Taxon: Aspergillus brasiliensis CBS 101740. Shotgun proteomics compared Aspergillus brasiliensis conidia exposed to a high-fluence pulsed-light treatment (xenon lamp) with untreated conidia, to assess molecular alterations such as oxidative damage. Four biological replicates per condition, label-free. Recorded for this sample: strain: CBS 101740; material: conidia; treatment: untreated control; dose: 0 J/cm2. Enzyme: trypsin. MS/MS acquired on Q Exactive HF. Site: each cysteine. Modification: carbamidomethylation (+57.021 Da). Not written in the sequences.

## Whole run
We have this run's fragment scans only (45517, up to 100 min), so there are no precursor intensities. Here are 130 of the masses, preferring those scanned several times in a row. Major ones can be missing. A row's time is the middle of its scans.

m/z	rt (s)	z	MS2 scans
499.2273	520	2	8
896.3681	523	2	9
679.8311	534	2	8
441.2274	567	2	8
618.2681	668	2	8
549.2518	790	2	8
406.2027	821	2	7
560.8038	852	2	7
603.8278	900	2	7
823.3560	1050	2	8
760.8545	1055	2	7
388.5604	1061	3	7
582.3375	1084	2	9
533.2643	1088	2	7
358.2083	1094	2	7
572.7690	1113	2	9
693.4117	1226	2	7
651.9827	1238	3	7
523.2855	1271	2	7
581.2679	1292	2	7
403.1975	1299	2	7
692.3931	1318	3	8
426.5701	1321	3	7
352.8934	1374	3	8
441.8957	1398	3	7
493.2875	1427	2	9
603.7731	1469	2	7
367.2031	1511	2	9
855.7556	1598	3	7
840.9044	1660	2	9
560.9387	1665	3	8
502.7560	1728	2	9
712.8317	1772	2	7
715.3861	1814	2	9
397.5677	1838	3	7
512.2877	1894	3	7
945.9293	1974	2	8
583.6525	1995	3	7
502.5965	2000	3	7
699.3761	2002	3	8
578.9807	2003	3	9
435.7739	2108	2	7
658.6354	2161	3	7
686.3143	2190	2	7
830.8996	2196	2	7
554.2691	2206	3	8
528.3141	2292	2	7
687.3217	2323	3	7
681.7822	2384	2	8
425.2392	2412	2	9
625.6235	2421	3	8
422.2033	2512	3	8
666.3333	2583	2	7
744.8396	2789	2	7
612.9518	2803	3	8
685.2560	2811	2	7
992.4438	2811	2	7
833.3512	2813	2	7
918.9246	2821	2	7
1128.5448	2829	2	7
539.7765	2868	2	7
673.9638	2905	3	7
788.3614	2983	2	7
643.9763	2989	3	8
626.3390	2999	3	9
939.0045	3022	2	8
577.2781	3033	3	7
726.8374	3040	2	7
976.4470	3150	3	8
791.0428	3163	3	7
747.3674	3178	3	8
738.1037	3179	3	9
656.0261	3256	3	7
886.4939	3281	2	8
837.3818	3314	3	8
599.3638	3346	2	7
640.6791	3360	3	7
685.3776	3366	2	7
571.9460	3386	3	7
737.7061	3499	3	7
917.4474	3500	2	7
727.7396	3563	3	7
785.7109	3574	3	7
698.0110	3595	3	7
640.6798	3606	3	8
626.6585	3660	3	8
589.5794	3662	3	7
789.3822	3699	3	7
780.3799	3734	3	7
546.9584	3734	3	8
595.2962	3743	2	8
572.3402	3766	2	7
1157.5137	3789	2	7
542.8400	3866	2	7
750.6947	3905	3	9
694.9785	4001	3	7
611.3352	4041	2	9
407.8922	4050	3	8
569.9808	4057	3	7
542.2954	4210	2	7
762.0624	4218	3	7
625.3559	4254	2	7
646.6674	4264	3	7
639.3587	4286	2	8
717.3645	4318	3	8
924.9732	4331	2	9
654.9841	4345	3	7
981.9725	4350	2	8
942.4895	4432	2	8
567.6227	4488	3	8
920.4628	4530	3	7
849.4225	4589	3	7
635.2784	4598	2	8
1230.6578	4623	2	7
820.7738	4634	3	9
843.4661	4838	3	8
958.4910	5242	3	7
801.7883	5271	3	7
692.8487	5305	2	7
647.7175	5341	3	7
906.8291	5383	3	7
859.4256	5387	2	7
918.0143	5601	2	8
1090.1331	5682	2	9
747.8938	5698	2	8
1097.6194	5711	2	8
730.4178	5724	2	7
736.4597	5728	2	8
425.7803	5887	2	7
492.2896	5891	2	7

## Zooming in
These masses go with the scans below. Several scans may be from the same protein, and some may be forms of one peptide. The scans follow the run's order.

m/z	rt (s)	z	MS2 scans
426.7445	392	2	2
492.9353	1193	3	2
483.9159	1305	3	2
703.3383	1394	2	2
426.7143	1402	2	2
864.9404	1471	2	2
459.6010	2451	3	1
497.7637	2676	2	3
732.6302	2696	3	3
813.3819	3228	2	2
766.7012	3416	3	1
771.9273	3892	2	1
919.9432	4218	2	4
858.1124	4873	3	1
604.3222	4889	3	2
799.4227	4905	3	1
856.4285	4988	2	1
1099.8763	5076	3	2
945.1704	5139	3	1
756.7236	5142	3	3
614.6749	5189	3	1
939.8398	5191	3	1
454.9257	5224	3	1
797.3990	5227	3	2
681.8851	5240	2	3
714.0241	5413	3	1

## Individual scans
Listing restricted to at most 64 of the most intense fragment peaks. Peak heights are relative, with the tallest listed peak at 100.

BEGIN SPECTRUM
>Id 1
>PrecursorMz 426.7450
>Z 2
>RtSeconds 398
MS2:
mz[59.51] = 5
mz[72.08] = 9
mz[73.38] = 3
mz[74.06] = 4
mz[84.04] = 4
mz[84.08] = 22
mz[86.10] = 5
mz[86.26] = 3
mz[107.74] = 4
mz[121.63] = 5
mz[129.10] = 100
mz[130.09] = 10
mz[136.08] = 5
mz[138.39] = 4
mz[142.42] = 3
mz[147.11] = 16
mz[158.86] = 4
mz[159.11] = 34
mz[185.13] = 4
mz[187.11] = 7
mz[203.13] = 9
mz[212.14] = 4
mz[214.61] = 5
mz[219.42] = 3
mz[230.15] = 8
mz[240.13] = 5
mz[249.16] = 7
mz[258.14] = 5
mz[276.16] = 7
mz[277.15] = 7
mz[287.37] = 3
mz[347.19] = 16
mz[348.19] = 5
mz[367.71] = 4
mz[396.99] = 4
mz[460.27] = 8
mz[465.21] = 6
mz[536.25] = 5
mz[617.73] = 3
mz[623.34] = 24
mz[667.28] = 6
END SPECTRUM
Leading candidate: TKYLAEK
Reliability: 0.99
Other candidates: none
Assigned peaks:
mz,ion
129.10,y1-18
623.34,y5
84.08,imm K-17
347.19,y3
147.11,y1
130.09,y1-17
460.27,y4
230.15,b2
276.16,y2
86.10,imm L/I
348.19,int YLA
136.08,imm Y
258.14,y2-18
74.06,a1
367.71,y6-17^2
212.14,b2-18
84.04,imm E-18

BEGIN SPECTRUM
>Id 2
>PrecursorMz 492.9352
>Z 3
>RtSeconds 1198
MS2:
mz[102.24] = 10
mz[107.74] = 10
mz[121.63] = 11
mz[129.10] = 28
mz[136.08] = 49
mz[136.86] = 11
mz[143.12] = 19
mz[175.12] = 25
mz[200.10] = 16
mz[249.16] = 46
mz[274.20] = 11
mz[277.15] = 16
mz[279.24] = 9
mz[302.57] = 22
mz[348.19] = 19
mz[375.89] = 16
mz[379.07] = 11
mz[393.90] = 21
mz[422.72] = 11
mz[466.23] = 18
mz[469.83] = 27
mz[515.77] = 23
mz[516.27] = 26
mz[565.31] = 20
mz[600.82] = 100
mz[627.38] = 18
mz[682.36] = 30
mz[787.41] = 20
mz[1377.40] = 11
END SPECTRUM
Leading candidate: LYAVVSSRPGQSGR
Reliability: 0.99
Other candidates: none
Assigned peaks:
mz,ion
600.82,y12^2
136.08,imm Y
249.16,a2
682.36,y13^2
516.27,y10^2 M+1
175.12,y1
515.77,y10^2
565.31,y11^2
348.19,b3
466.23,y9^2
277.15,b2
422.72,y8^2

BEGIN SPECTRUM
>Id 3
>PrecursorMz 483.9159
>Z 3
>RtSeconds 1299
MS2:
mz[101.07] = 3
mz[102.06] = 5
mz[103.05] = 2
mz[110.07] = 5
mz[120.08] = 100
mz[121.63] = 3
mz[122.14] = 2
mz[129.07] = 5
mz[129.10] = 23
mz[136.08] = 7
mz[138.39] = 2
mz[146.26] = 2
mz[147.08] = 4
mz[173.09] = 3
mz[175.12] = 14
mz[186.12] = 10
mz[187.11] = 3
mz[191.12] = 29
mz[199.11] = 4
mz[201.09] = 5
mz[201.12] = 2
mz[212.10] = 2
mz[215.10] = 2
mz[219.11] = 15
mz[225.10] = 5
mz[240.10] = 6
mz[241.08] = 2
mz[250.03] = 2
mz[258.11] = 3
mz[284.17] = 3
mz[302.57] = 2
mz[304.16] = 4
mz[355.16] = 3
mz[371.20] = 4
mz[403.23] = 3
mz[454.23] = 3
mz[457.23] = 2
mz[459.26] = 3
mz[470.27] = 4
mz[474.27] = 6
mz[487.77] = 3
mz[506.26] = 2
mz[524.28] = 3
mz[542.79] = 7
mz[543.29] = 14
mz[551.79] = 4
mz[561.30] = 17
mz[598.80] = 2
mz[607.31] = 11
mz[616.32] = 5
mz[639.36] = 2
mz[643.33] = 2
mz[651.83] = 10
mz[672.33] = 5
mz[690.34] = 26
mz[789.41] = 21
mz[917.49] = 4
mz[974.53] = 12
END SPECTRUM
Leading candidate: FAEQGKVESAVER
Reliability: 0.99
Other candidates: none
Assigned peaks:
mz,ion
120.08,imm F
191.12,a2
690.34,y6
789.41,y7
561.30,y5
219.11,b2
175.12,y1
543.29,y5-18
974.53,y9
607.31,y11-18^2
651.83,y12^2
186.12,int GK
542.79,y10-18^2
240.10,int EQ-18
474.27,y4
616.32,y11^2
201.09,int AE
102.06,imm E
672.33,y6-18
917.49,y8
304.16,y2
551.79,y10^2
403.23,y3
487.77,y9^2
173.09,int AE-28
459.26,y8^2
101.07,imm Q
258.11,int EQ
643.33,b6-18
457.23,y4-17

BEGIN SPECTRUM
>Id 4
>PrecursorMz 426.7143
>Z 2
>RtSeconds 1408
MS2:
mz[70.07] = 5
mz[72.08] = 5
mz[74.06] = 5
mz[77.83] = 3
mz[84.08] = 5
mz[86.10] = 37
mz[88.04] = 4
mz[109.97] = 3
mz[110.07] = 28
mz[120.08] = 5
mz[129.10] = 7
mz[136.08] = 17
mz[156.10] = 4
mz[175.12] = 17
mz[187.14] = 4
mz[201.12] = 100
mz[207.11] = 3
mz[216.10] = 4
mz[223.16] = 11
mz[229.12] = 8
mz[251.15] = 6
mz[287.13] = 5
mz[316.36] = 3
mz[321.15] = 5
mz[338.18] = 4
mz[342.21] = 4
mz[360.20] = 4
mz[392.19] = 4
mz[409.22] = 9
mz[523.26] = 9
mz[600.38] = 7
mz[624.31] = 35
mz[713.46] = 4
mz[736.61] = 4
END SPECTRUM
Leading candidate: DITNAYR
Reliability: 0.99
Other candidates: none
Assigned peaks:
mz,ion
201.12,a2
86.10,imm L/I
624.31,y5
175.12,y1
136.08,imm Y
523.26,y4
409.22,y3
229.12,b2
74.06,imm T
321.15,y2-17
287.13,int TNA
88.04,a1
216.10,int TN
338.18,y2
392.19,y3-17

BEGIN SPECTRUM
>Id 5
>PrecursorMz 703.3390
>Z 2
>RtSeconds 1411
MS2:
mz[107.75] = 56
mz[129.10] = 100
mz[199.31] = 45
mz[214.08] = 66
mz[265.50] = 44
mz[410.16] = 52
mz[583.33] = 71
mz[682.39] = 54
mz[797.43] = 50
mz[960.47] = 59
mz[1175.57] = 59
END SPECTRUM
Leading candidate: ETGGTYDVAHSIR
Reliability: 0.90
Other candidates: none
Assigned peaks:
mz,ion
583.33,y5
1175.57,y11
960.47,y8
682.39,y6

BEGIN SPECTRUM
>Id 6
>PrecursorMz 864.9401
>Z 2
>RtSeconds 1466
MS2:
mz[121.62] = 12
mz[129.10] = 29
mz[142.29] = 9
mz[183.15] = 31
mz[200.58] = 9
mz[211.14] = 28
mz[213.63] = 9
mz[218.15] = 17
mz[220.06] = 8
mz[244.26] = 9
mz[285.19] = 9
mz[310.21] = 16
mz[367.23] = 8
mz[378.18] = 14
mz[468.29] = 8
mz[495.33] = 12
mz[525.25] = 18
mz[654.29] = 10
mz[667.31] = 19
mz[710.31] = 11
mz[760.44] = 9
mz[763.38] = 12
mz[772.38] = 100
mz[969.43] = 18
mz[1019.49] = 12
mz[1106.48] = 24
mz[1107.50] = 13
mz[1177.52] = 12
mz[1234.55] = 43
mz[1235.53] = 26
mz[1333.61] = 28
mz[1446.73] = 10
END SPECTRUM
Leading candidate: GKPIVGAHSVEEFCAK
Reliability: 0.99
Other candidates: none
Assigned peaks:
mz,ion
772.38,y14^2
1234.55,y11
183.15,int PI-28
129.10,y1-18
1333.61,y12
211.14,int PI
1106.48,y9
667.31,y12^2
525.25,y4
969.43,y8
218.15,y2
310.21,int PIV
378.18,y3
495.33,b5
1177.52,y10
763.38,y14-18^2
654.29,y5
760.44,b8
367.23,int PIVG

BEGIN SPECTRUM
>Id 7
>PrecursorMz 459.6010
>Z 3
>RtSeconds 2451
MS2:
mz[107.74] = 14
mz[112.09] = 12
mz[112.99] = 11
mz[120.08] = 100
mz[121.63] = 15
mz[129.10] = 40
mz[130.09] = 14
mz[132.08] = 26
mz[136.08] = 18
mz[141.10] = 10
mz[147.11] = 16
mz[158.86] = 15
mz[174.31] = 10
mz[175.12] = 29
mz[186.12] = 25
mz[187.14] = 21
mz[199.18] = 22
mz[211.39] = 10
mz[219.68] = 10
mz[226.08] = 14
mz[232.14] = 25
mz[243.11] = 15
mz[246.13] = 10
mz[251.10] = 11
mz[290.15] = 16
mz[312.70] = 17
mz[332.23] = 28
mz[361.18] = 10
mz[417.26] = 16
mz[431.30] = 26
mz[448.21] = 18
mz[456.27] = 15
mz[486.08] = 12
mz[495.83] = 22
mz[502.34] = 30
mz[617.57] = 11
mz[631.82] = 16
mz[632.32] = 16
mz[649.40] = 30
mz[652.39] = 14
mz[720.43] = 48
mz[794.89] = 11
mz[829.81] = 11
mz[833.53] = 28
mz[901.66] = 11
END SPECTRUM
Leading candidate: NQSTIIAFAVGKK
Reliability: 0.99
Other candidates: none
Assigned peaks:
mz,ion
120.08,imm F
720.43,y7
129.10,y1-18
649.40,y6
502.34,y5
833.53,y8
332.23,y3
431.30,y4
186.12,int GK
290.15,int AFA
147.11,y1
417.26,y8^2
243.11,b2
130.09,y1-17
226.08,b2-17

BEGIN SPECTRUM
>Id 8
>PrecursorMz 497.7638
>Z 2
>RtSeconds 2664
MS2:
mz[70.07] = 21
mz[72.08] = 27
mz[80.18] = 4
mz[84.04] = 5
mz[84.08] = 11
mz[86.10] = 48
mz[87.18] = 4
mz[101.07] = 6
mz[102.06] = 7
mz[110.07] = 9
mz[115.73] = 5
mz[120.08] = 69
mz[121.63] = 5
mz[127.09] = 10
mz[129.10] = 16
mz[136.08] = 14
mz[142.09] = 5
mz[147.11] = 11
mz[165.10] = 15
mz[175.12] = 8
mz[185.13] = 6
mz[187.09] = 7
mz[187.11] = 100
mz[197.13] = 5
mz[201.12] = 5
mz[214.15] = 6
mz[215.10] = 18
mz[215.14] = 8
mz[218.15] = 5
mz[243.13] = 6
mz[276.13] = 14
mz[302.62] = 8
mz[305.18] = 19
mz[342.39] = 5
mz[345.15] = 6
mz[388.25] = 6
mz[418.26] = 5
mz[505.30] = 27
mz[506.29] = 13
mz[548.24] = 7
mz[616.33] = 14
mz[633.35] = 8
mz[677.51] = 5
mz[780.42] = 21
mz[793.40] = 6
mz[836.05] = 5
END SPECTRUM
Leading candidate: DVFQSISAK
Reliability: 0.99
Other candidates: none
Assigned peaks:
mz,ion
187.11,a2
120.08,imm F
86.10,imm L/I
72.08,imm V
505.30,y5
780.42,y7
305.18,y3
215.10,b2
129.10,y1-18
616.33,y6-17
276.13,int FQ
147.11,y1
84.08,imm K-17
633.35,y6
101.07,imm Q
201.12,y2-17
218.15,y2
84.04,imm Q-17
418.26,y4

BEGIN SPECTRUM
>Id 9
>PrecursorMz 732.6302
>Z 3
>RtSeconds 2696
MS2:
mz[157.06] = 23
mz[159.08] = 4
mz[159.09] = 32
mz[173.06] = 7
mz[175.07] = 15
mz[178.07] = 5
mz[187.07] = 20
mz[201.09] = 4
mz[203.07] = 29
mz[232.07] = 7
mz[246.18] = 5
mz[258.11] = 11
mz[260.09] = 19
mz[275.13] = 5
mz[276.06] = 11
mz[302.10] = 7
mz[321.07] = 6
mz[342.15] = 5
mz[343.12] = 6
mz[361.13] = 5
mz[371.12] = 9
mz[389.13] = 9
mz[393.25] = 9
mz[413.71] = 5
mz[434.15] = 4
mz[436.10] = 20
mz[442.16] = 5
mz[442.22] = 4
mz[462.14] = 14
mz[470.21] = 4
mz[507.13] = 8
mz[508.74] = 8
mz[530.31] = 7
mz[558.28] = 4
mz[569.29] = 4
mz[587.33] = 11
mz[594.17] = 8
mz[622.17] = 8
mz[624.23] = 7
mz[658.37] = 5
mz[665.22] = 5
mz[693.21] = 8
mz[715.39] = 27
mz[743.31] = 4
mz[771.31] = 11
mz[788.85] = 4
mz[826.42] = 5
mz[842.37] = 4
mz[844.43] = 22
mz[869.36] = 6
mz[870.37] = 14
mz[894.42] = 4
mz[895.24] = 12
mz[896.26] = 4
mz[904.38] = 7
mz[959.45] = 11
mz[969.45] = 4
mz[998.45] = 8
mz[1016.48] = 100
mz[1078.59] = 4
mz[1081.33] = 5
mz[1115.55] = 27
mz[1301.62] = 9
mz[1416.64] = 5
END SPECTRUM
Leading candidate: SDGEACCDWVGDEGAGHFVK
Reliability: 0.99
Other candidates: none
Assigned peaks:
mz,ion
1016.48,y10
159.09,imm W
203.07,b2
1115.55,y11
715.39,y7
844.43,y8
187.07,int GE
436.10,int CCD
260.09,b3
175.07,a2
462.14,int CDW
587.33,y5
276.06,int CD
258.11,int GEA
959.45,y9
1301.62,y12
393.25,y3
371.12,b4-18
389.13,b4
507.13,int ACCD
508.74,y10^2
622.17,int CCDW
998.45,y10-18
904.38,y16^2
530.31,y4
173.06,int DG
232.07,int AC
321.07,int CC
413.71,y8-18^2
1416.64,y13
658.37,y6
246.18,y2
1081.33,b9
826.42,y8-18
442.16,b5-18
342.15,int GHF
361.13,a4
788.85,y14^2
558.28,y11^2
201.09,int EA
159.08,int GE-28

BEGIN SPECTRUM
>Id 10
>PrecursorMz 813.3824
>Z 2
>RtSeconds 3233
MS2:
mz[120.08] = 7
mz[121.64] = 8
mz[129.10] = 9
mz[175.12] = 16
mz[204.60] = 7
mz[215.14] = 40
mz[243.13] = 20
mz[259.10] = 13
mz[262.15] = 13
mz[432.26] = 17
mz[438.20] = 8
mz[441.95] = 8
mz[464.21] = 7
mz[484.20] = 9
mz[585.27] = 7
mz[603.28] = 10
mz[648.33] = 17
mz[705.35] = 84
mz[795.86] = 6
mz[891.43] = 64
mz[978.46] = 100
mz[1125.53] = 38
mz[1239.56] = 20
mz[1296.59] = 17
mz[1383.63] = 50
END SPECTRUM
Leading candidate: LESGNFSWGSEGISR
Reliability: 0.99
Other candidates: none
Assigned peaks:
mz,ion
978.46,y9
705.35,y7
891.43,y8
1383.63,y13
215.14,a2
1125.53,y10
243.13,b2
1239.56,y11
432.26,y4
648.33,y6
1296.59,y12
175.12,y1
262.15,y2
259.10,int SGN
484.20,b5-17
120.08,imm F

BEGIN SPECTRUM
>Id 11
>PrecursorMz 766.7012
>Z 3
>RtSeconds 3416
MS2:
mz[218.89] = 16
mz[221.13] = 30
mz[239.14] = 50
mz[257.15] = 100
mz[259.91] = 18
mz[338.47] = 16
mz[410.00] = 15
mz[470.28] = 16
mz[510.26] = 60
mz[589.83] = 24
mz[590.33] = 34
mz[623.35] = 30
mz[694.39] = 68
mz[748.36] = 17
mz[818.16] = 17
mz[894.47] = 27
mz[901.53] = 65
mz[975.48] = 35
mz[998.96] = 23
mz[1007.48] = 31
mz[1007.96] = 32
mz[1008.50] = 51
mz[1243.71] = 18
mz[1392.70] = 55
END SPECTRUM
Leading candidate: no peptide assigned

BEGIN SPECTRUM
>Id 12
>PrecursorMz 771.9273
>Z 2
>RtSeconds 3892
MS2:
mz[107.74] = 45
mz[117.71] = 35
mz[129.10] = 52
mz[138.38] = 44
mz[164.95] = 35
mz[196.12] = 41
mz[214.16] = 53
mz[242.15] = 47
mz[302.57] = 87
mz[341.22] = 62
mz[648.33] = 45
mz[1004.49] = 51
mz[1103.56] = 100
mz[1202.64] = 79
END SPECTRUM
Leading candidate: QLVVVNELSTDIGR
Reliability: 0.90
Other candidates: none
Assigned peaks:
mz,ion
1103.56,y10
1202.64,y11
341.22,b3
214.16,a2
1004.49,y9
242.15,b2
648.33,y6

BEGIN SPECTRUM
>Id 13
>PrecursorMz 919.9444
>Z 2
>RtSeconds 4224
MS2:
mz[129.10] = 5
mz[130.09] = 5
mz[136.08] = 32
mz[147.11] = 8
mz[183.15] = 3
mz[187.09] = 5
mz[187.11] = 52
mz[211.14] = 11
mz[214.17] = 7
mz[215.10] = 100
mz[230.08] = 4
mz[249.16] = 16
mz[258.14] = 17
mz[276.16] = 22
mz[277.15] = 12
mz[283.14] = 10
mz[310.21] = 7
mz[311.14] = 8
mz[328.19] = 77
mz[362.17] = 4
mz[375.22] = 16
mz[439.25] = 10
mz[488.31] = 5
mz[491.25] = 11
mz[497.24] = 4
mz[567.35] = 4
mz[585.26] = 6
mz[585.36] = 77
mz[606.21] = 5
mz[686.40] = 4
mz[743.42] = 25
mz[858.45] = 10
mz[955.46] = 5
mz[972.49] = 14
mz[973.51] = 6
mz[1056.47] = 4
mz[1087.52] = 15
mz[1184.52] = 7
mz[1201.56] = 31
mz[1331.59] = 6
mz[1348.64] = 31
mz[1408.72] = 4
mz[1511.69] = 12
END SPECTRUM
Leading candidate: DVLYFNDNDGTPLVEK
Reliability: 0.99
Other candidates: none
Assigned peaks:
mz,ion
215.10,b2
585.36,y5
328.19,b3
187.11,a2
136.08,imm Y
1201.56,y11
1348.64,y12
743.42,y7
276.16,y2
258.14,y2-18
375.22,y3
249.16,int LY-28
1087.52,y10
972.49,y9
1511.69,y13
277.15,int LY
491.25,b4
211.14,int PL
439.25,int PLVE
858.45,y8
283.14,int YF-28
147.11,y1
311.14,int YF
310.21,int PLV
1331.59,y12-17
488.31,y4
130.09,y1-17
129.10,y1-18
955.46,y9-17
567.35,y5-18
686.40,y6
230.08,int ND
183.15,int PL-28

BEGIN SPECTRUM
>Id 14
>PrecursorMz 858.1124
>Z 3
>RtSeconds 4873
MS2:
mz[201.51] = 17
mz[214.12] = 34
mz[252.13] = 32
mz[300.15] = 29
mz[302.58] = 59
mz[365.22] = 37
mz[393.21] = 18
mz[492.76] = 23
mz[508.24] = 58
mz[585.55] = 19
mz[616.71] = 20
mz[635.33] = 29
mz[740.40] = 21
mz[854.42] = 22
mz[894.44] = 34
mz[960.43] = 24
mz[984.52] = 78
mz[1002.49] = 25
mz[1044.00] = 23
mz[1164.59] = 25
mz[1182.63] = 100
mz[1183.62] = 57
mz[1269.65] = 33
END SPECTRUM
Leading candidate: QPALDFLSFVNASPTPFHAVQSAK
Reliability: 0.60
Other candidates: none
Assigned peaks:
mz,ion
984.52,y9
508.24,b5-17
214.12,int VN
1269.65,y12
635.33,y12^2
300.15,int ALD
1002.49,b9-17
492.76,y9^2
740.40,y7
393.21,b4-17

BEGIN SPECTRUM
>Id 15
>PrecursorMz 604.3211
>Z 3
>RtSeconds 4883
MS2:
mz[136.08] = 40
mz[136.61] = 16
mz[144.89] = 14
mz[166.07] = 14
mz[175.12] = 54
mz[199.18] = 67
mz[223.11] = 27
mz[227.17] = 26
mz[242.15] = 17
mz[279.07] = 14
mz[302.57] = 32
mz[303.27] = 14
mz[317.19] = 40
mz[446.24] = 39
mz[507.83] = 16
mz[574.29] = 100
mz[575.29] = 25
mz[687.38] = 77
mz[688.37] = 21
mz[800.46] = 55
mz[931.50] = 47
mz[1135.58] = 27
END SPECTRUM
Leading candidate: IISYAQGFMLIQEAAR
Reliability: 0.99
Other candidates: none
Assigned peaks:
mz,ion
574.29,y5
687.38,y6
199.18,a2
800.46,y7
175.12,y1
931.50,y8
136.08,imm Y
317.19,y3
446.24,y4
1135.58,y10
227.17,b2
242.15,int IQ

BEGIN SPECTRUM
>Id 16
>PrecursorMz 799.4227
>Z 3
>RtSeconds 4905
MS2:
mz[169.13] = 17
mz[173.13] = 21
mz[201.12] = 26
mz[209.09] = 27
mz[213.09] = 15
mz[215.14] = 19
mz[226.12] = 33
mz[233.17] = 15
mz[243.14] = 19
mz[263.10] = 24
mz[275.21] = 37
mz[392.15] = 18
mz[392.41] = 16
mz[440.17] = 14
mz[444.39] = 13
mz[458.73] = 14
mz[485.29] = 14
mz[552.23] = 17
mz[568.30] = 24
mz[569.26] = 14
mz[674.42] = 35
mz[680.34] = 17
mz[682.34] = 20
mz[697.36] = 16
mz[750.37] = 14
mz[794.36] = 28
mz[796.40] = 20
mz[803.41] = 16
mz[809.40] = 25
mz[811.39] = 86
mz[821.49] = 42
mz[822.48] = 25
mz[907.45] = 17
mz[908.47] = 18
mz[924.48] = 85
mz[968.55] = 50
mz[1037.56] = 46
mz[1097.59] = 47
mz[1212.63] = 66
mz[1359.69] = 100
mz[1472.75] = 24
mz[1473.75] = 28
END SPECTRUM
Leading candidate: KNPDLENLLFDEFFNTAIKK
Reliability: 0.99
Other candidates: none
Assigned peaks:
mz,ion
1359.69,y11
811.39,b7
924.48,b8
1212.63,y10
968.55,y8
1097.59,y9
1037.56,b9
821.49,y7
275.21,y2
674.42,y6
226.12,b2-17
1473.75,y12 M+1
794.36,b7-17
263.10,int FD
568.30,b5
1472.75,y12
682.34,int PDLENL
243.14,b2
907.45,b8-17
680.34,y11^2
697.36,b6
213.09,int PD
569.26,int PDLEN

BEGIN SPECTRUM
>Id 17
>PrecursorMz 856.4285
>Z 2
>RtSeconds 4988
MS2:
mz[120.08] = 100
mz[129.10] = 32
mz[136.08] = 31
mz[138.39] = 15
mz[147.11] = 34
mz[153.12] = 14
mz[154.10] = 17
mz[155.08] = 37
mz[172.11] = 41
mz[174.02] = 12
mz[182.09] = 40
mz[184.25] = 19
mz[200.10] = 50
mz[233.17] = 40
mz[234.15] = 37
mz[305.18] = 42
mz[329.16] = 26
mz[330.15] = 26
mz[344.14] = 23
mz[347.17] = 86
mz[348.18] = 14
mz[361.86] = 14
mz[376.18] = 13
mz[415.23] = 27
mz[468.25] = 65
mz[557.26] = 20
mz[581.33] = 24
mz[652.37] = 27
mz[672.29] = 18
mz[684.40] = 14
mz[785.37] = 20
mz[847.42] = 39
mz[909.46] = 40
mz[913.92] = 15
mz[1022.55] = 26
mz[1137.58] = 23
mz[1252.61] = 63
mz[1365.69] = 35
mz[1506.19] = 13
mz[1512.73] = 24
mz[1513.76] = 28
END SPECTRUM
Leading candidate: QAFIDDLEQALYASK
Reliability: 0.99
Other candidates: none
Assigned peaks:
mz,ion
120.08,imm F
347.17,b3
468.25,y4
1252.61,y11
200.10,b2
305.18,y3
172.11,a2
182.09,b2-18
909.46,y8
847.42,precursor-18^2
234.15,y2
1365.69,y12
147.11,y1
129.10,y1-18
136.08,imm Y
652.37,y6
1022.55,y9
330.15,b3-17
329.16,b3-18
581.33,y5
1137.58,y10
344.14,int IDD
557.26,b5-18
672.29,b6-18
376.18,int FID

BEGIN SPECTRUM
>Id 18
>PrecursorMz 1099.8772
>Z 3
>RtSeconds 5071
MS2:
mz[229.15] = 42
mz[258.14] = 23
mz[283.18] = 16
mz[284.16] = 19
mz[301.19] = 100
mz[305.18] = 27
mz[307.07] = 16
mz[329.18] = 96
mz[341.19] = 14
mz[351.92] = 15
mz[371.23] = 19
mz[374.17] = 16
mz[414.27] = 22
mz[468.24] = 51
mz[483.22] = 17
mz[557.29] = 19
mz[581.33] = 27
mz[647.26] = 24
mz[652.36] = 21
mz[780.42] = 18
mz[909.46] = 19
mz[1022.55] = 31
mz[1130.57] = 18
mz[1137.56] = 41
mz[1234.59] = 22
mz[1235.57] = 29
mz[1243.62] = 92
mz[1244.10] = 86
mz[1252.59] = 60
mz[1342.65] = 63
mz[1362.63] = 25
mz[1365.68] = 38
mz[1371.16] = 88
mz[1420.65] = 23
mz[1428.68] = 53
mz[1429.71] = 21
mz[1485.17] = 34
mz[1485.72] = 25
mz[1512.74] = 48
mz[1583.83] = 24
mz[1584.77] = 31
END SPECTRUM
Compared with scan 17, this peptide measures about 1585.77 Da heavier. Recurring here: that scan's y3, y4, y5, y6, y9, y10, y11 and y12.
Leading candidate: ASGLLDGPTPEFTGDKQAFIDDLEQALYASK
Reliability: 0.99
Other candidates: none
Assigned peaks:
mz,ion
301.19,a4
329.18,b4
1243.62,y22^2
1371.16,y25^2
1342.65,y24^2
1252.59,y11
1428.68,y26^2
468.24,y4
1512.74,y13
1137.56,y10
1365.68,y12
1022.55,y9
1235.57,y11-17
581.33,y5
305.18,y3
1362.63,y25-17^2
647.26,int PEFTGD
258.14,int SGL
1234.59,y11-18
652.36,y6
909.46,b10
557.29,b6
1130.57,y20^2
780.42,y7
374.17,int PEF

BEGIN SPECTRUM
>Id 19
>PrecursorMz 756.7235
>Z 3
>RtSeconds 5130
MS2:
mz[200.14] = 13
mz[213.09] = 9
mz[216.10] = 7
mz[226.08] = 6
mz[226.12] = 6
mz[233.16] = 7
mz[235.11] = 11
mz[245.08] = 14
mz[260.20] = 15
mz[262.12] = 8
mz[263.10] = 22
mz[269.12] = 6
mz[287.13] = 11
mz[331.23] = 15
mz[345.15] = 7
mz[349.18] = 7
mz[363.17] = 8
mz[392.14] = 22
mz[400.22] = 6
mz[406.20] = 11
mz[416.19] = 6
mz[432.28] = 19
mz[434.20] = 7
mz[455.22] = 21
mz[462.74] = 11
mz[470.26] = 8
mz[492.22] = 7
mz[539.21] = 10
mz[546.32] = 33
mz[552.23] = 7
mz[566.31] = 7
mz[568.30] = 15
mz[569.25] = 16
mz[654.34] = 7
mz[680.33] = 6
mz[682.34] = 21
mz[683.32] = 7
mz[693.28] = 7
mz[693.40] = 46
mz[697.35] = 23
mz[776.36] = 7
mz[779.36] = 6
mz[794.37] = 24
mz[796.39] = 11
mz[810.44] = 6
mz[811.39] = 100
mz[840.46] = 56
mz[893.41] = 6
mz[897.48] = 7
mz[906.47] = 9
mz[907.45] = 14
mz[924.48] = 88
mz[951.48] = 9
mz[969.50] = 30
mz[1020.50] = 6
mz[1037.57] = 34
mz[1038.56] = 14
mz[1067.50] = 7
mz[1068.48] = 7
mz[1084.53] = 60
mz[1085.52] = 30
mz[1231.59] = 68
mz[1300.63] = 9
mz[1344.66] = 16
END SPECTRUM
Relative to scan 16, this peptide measures about 128.10 Da lighter. Recurring here: scan 16's b5, b6, b7, b8 and b9. Shifted by that mass: scan 16's y6 to 546.32 (y5 here), y7 to 693.40 (y6 here), y8 to 840.46 (y7 here), y9 to 969.50 (y8 here), y10 to 1084.53 (y9 here).
Leading candidate: KNPDLENLLFDEFFNTAIK
Reliability: 0.99
Other candidates: none
Assigned peaks:
mz,ion
811.39,b7
924.48,b8
1231.59,y10
1084.53,y9
840.46,y7
693.40,y6
1037.57,b9
546.32,y5
969.50,y8
794.37,b7-17
697.35,b6
392.14,int FDE
263.10,int FD
682.34,int PDLENL
455.22,b4
432.28,y4
569.25,int PDLEN
568.30,b5
331.23,y3
260.20,y2
245.08,int DE
907.45,b8-17
462.74,b8^2
406.20,b7^2
235.11,int FD-28
287.13,int NTA
539.21,int FDEF
213.09,int PD
951.48,y8-18
906.47,b8-18
363.17,int FNT
262.12,int FN
345.15,int FNT-18
216.10,int NT
434.20,int FNTA
349.18,b6^2
1067.50,y9-17
680.33,b6-17
400.22,int NTAI
226.12,b2-17
269.12,int NTA-18

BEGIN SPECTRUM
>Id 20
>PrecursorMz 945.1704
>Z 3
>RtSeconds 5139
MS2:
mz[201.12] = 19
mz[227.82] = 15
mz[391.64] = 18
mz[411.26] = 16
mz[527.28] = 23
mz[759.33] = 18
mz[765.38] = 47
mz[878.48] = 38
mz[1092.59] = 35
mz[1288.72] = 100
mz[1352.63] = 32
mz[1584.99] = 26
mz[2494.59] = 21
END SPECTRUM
Leading candidate: GTGKWTAINALDLGM[+15.9949]PVTLIGEAVFSR
Reliability: 0.60
Other candidates: none
Assigned peaks:
mz,ion
1288.72,y12
765.38,y7
878.48,y8
1092.59,y10
201.12,int VT
411.26,int PVTL

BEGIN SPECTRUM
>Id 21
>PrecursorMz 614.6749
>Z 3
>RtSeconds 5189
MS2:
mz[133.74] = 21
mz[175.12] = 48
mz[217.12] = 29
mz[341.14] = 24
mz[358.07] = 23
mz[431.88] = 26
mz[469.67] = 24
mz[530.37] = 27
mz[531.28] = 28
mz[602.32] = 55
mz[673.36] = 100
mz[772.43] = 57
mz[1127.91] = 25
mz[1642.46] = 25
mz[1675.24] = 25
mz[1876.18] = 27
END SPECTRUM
Leading candidate: ETQLFPIAGLVAAELNR
Reliability: 0.90
Other candidates: none
Assigned peaks:
mz,ion
673.36,y6
772.43,y7
602.32,y5
175.12,y1
531.28,y4
341.14,b3-18

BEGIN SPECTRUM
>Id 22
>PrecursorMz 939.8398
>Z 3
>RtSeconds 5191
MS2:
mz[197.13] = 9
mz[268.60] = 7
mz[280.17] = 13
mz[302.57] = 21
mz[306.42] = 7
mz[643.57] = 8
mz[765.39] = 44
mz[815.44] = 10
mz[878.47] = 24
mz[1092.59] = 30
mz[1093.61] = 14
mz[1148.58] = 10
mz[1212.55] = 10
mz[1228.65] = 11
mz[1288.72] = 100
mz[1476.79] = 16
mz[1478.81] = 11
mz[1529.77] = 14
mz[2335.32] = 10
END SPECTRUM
Leading candidate: GTGKWTAINALDLGMPVTLIGEAVFSR
Reliability: 0.90
Other candidates: none
Assigned peaks:
mz,ion
1288.72,y12
765.39,y7
1092.59,y10
878.47,y8
1476.79,y14
1529.77,b15
1228.65,b12
815.44,b8
197.13,int PV

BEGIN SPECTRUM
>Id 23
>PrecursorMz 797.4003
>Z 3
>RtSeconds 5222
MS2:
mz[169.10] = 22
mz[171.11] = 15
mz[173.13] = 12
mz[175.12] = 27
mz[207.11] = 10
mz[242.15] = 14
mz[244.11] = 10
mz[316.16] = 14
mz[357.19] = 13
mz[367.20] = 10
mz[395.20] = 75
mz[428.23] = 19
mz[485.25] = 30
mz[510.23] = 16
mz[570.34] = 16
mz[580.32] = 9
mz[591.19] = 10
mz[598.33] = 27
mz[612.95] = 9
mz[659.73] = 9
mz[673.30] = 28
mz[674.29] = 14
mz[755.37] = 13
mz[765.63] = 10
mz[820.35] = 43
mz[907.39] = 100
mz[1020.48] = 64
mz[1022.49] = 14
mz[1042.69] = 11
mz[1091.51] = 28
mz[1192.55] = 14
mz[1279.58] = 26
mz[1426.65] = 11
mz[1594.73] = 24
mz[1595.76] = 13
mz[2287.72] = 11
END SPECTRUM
Leading candidate: GALWGIPTPAFSTALSFYDGYR
Reliability: 0.99
Other candidates: none
Assigned peaks:
mz,ion
907.39,y7
395.20,y3
1020.48,y8
820.35,y6
485.25,b5
673.30,y5
1091.51,y9
175.12,y1
598.33,b6
1279.58,y11
1594.73,y14
169.10,int PA
428.23,b4
570.34,a6
510.23,y4
171.11,int GI
1192.55,y10
316.16,int PAF
242.15,b3
357.19,int LWG
1426.65,y12
244.11,int WG
367.20,int PTPA
580.32,b6-18

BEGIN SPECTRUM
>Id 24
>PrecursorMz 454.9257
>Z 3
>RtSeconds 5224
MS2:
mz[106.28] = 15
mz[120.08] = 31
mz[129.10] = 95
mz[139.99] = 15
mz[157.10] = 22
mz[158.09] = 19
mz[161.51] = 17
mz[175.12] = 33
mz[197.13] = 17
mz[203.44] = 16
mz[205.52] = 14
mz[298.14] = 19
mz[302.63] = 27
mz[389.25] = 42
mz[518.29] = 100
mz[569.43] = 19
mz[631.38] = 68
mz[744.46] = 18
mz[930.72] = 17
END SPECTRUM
Leading candidate: GVLDSFLIEITR
Reliability: 0.99
Other candidates: none
Assigned peaks:
mz,ion
518.29,y4
129.10,a2
631.38,y5
389.25,y3
175.12,y1
120.08,imm F
157.10,b2
158.09,y1-17
744.46,y6

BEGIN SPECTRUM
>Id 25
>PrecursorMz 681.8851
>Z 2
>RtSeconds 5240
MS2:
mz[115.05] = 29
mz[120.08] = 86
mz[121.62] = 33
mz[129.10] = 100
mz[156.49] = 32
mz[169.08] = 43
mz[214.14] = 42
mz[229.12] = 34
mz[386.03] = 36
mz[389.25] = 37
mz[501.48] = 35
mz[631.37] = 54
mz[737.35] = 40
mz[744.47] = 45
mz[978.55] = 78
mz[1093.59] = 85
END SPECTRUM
The same neutral mass as scan 24, at another charge and at about the same time. Recurring here: scan 24's y3, y5 and y6.
Leading candidate: GVLDSFLIEITR
Reliability: 0.90
Other candidates: none
Assigned peaks:
mz,ion
129.10,a2
120.08,imm F
1093.59,y9
978.55,y8
631.37,y5
744.47,y6
389.25,y3
229.12,int LD

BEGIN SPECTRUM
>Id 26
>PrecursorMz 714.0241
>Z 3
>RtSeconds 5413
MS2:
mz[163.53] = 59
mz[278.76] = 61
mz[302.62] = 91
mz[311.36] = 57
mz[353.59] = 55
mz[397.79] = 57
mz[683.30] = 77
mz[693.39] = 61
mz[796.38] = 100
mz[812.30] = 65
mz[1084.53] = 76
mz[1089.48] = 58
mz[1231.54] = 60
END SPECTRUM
Against scan 19, the neutral mass is about 128.10 Da lighter. The peaks in common include that scan's y6 and y9. Moved by the same mass: that scan's b7 to 683.30 (b6 here), b8 to 796.38 (b7 here).
Leading candidate: NPDLENLLFDEFFNTAIK
Reliability: 0.60
Other candidates: none
Assigned peaks:
mz,ion
796.38,b7
683.30,b6
1084.53,y9
693.39,y6

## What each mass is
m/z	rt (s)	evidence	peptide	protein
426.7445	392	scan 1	TKYLAEK	6-phosphogluconate dehydrogenase, decarboxylating (A0A1L9V0W5)
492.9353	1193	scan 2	LYAVVSSRPGQSGR	40S ribosomal protein S8 (A0A1L9UTP4)
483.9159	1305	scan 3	FAEQGKVESAVER	40S ribosomal protein S8 (A0A1L9UTP4)
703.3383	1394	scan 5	ETGGTYDVAHSIR	aspartyl aminopeptidase (A0A1L9UVG8)
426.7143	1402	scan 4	DITNAYR	6-phosphogluconate dehydrogenase, decarboxylating (A0A1L9V0W5)
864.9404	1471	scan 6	GKPIVGAHSVEEFCAK	6-phosphogluconate dehydrogenase, decarboxylating (A0A1L9V0W5)
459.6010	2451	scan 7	NQSTIIAFAVGKK	aspartyl aminopeptidase (A0A1L9UVG8)
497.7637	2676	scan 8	DVFQSISAK	6-phosphogluconate dehydrogenase, decarboxylating (A0A1L9V0W5)
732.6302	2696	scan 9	SDGEACCDWVGDEGAGHFVK	6-phosphogluconate dehydrogenase, decarboxylating (A0A1L9V0W5)
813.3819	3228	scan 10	LESGNFSWGSEGISR	40S ribosomal protein S8 (A0A1L9UTP4)
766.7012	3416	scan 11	no label	-
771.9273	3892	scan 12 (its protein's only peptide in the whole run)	QLVVVNELSTDIGR	Uncharacterized protein (A0A1L9UWJ3) (rests on one peptide)
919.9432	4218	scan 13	DVLYFNDNDGTPLVEK	6-phosphogluconate dehydrogenase, decarboxylating (A0A1L9V0W5)
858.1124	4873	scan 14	QPALDFLSFVNASPTPFHAVQSAK (uncertain)	aspartyl aminopeptidase (A0A1L9UVG8), if the peptide is right
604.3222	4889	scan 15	IISYAQGFMLIQEAAR	6-phosphogluconate dehydrogenase, decarboxylating (A0A1L9V0W5)
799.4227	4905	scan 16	KNPDLENLLFDEFFNTAIKK	6-phosphogluconate dehydrogenase, decarboxylating (A0A1L9V0W5)
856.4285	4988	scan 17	QAFIDDLEQALYASK	6-phosphogluconate dehydrogenase, decarboxylating (A0A1L9V0W5)
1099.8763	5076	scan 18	ASGLLDGPTPEFTGDKQAFIDDLEQALYASK	6-phosphogluconate dehydrogenase, decarboxylating (A0A1L9V0W5)
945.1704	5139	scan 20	GTGKWTAINALDLGM[+15.9949]PVTLIGEAVFSR (uncertain)	6-phosphogluconate dehydrogenase, decarboxylating (A0A1L9V0W5), if the peptide is right
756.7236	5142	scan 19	KNPDLENLLFDEFFNTAIK	6-phosphogluconate dehydrogenase, decarboxylating (A0A1L9V0W5)
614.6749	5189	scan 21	ETQLFPIAGLVAAELNR	aspartyl aminopeptidase (A0A1L9UVG8)
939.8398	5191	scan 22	GTGKWTAINALDLGMPVTLIGEAVFSR	6-phosphogluconate dehydrogenase, decarboxylating (A0A1L9V0W5)
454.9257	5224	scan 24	GVLDSFLIEITR	6-phosphogluconate dehydrogenase, decarboxylating (A0A1L9V0W5)
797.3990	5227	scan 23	GALWGIPTPAFSTALSFYDGYR	6-phosphogluconate dehydrogenase, decarboxylating (A0A1L9V0W5)
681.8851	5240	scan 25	GVLDSFLIEITR	6-phosphogluconate dehydrogenase, decarboxylating (A0A1L9V0W5)
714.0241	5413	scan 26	NPDLENLLFDEFFNTAIK (uncertain)	6-phosphogluconate dehydrogenase, decarboxylating (A0A1L9V0W5), if the peptide is right

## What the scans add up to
- Scans 1, 4, 6, 8, 9, 13, 15, 16, 17, 18, 19, 22, 23, 24 and 25: 14 peptides of 6-phosphogluconate dehydrogenase, decarboxylating (ASPBRDRAFT_70964, A0A1L9V0W5). These scans cover residues 69-84, 133-139, 175-203, 245-272, 281-307, 319-365, 393-419 and 431-452 of its 508 residues. Scans 20 and 26 may belong here too.
- Scans 2, 3 and 10: 3 peptides of 40S ribosomal protein S8 (ASPBRDRAFT_193785, A0A1L9UTP4). These scans cover residues 60-74, 148-160 and 167-180 of its 200 residues.
- Scans 5, 7 and 21: 3 peptides of aspartyl aminopeptidase (ASPBRDRAFT_116002, A0A1L9UVG8). These scans cover residues 66-78, 178-194 and 467-479 of its 498 residues. Scan 14 may belong here too.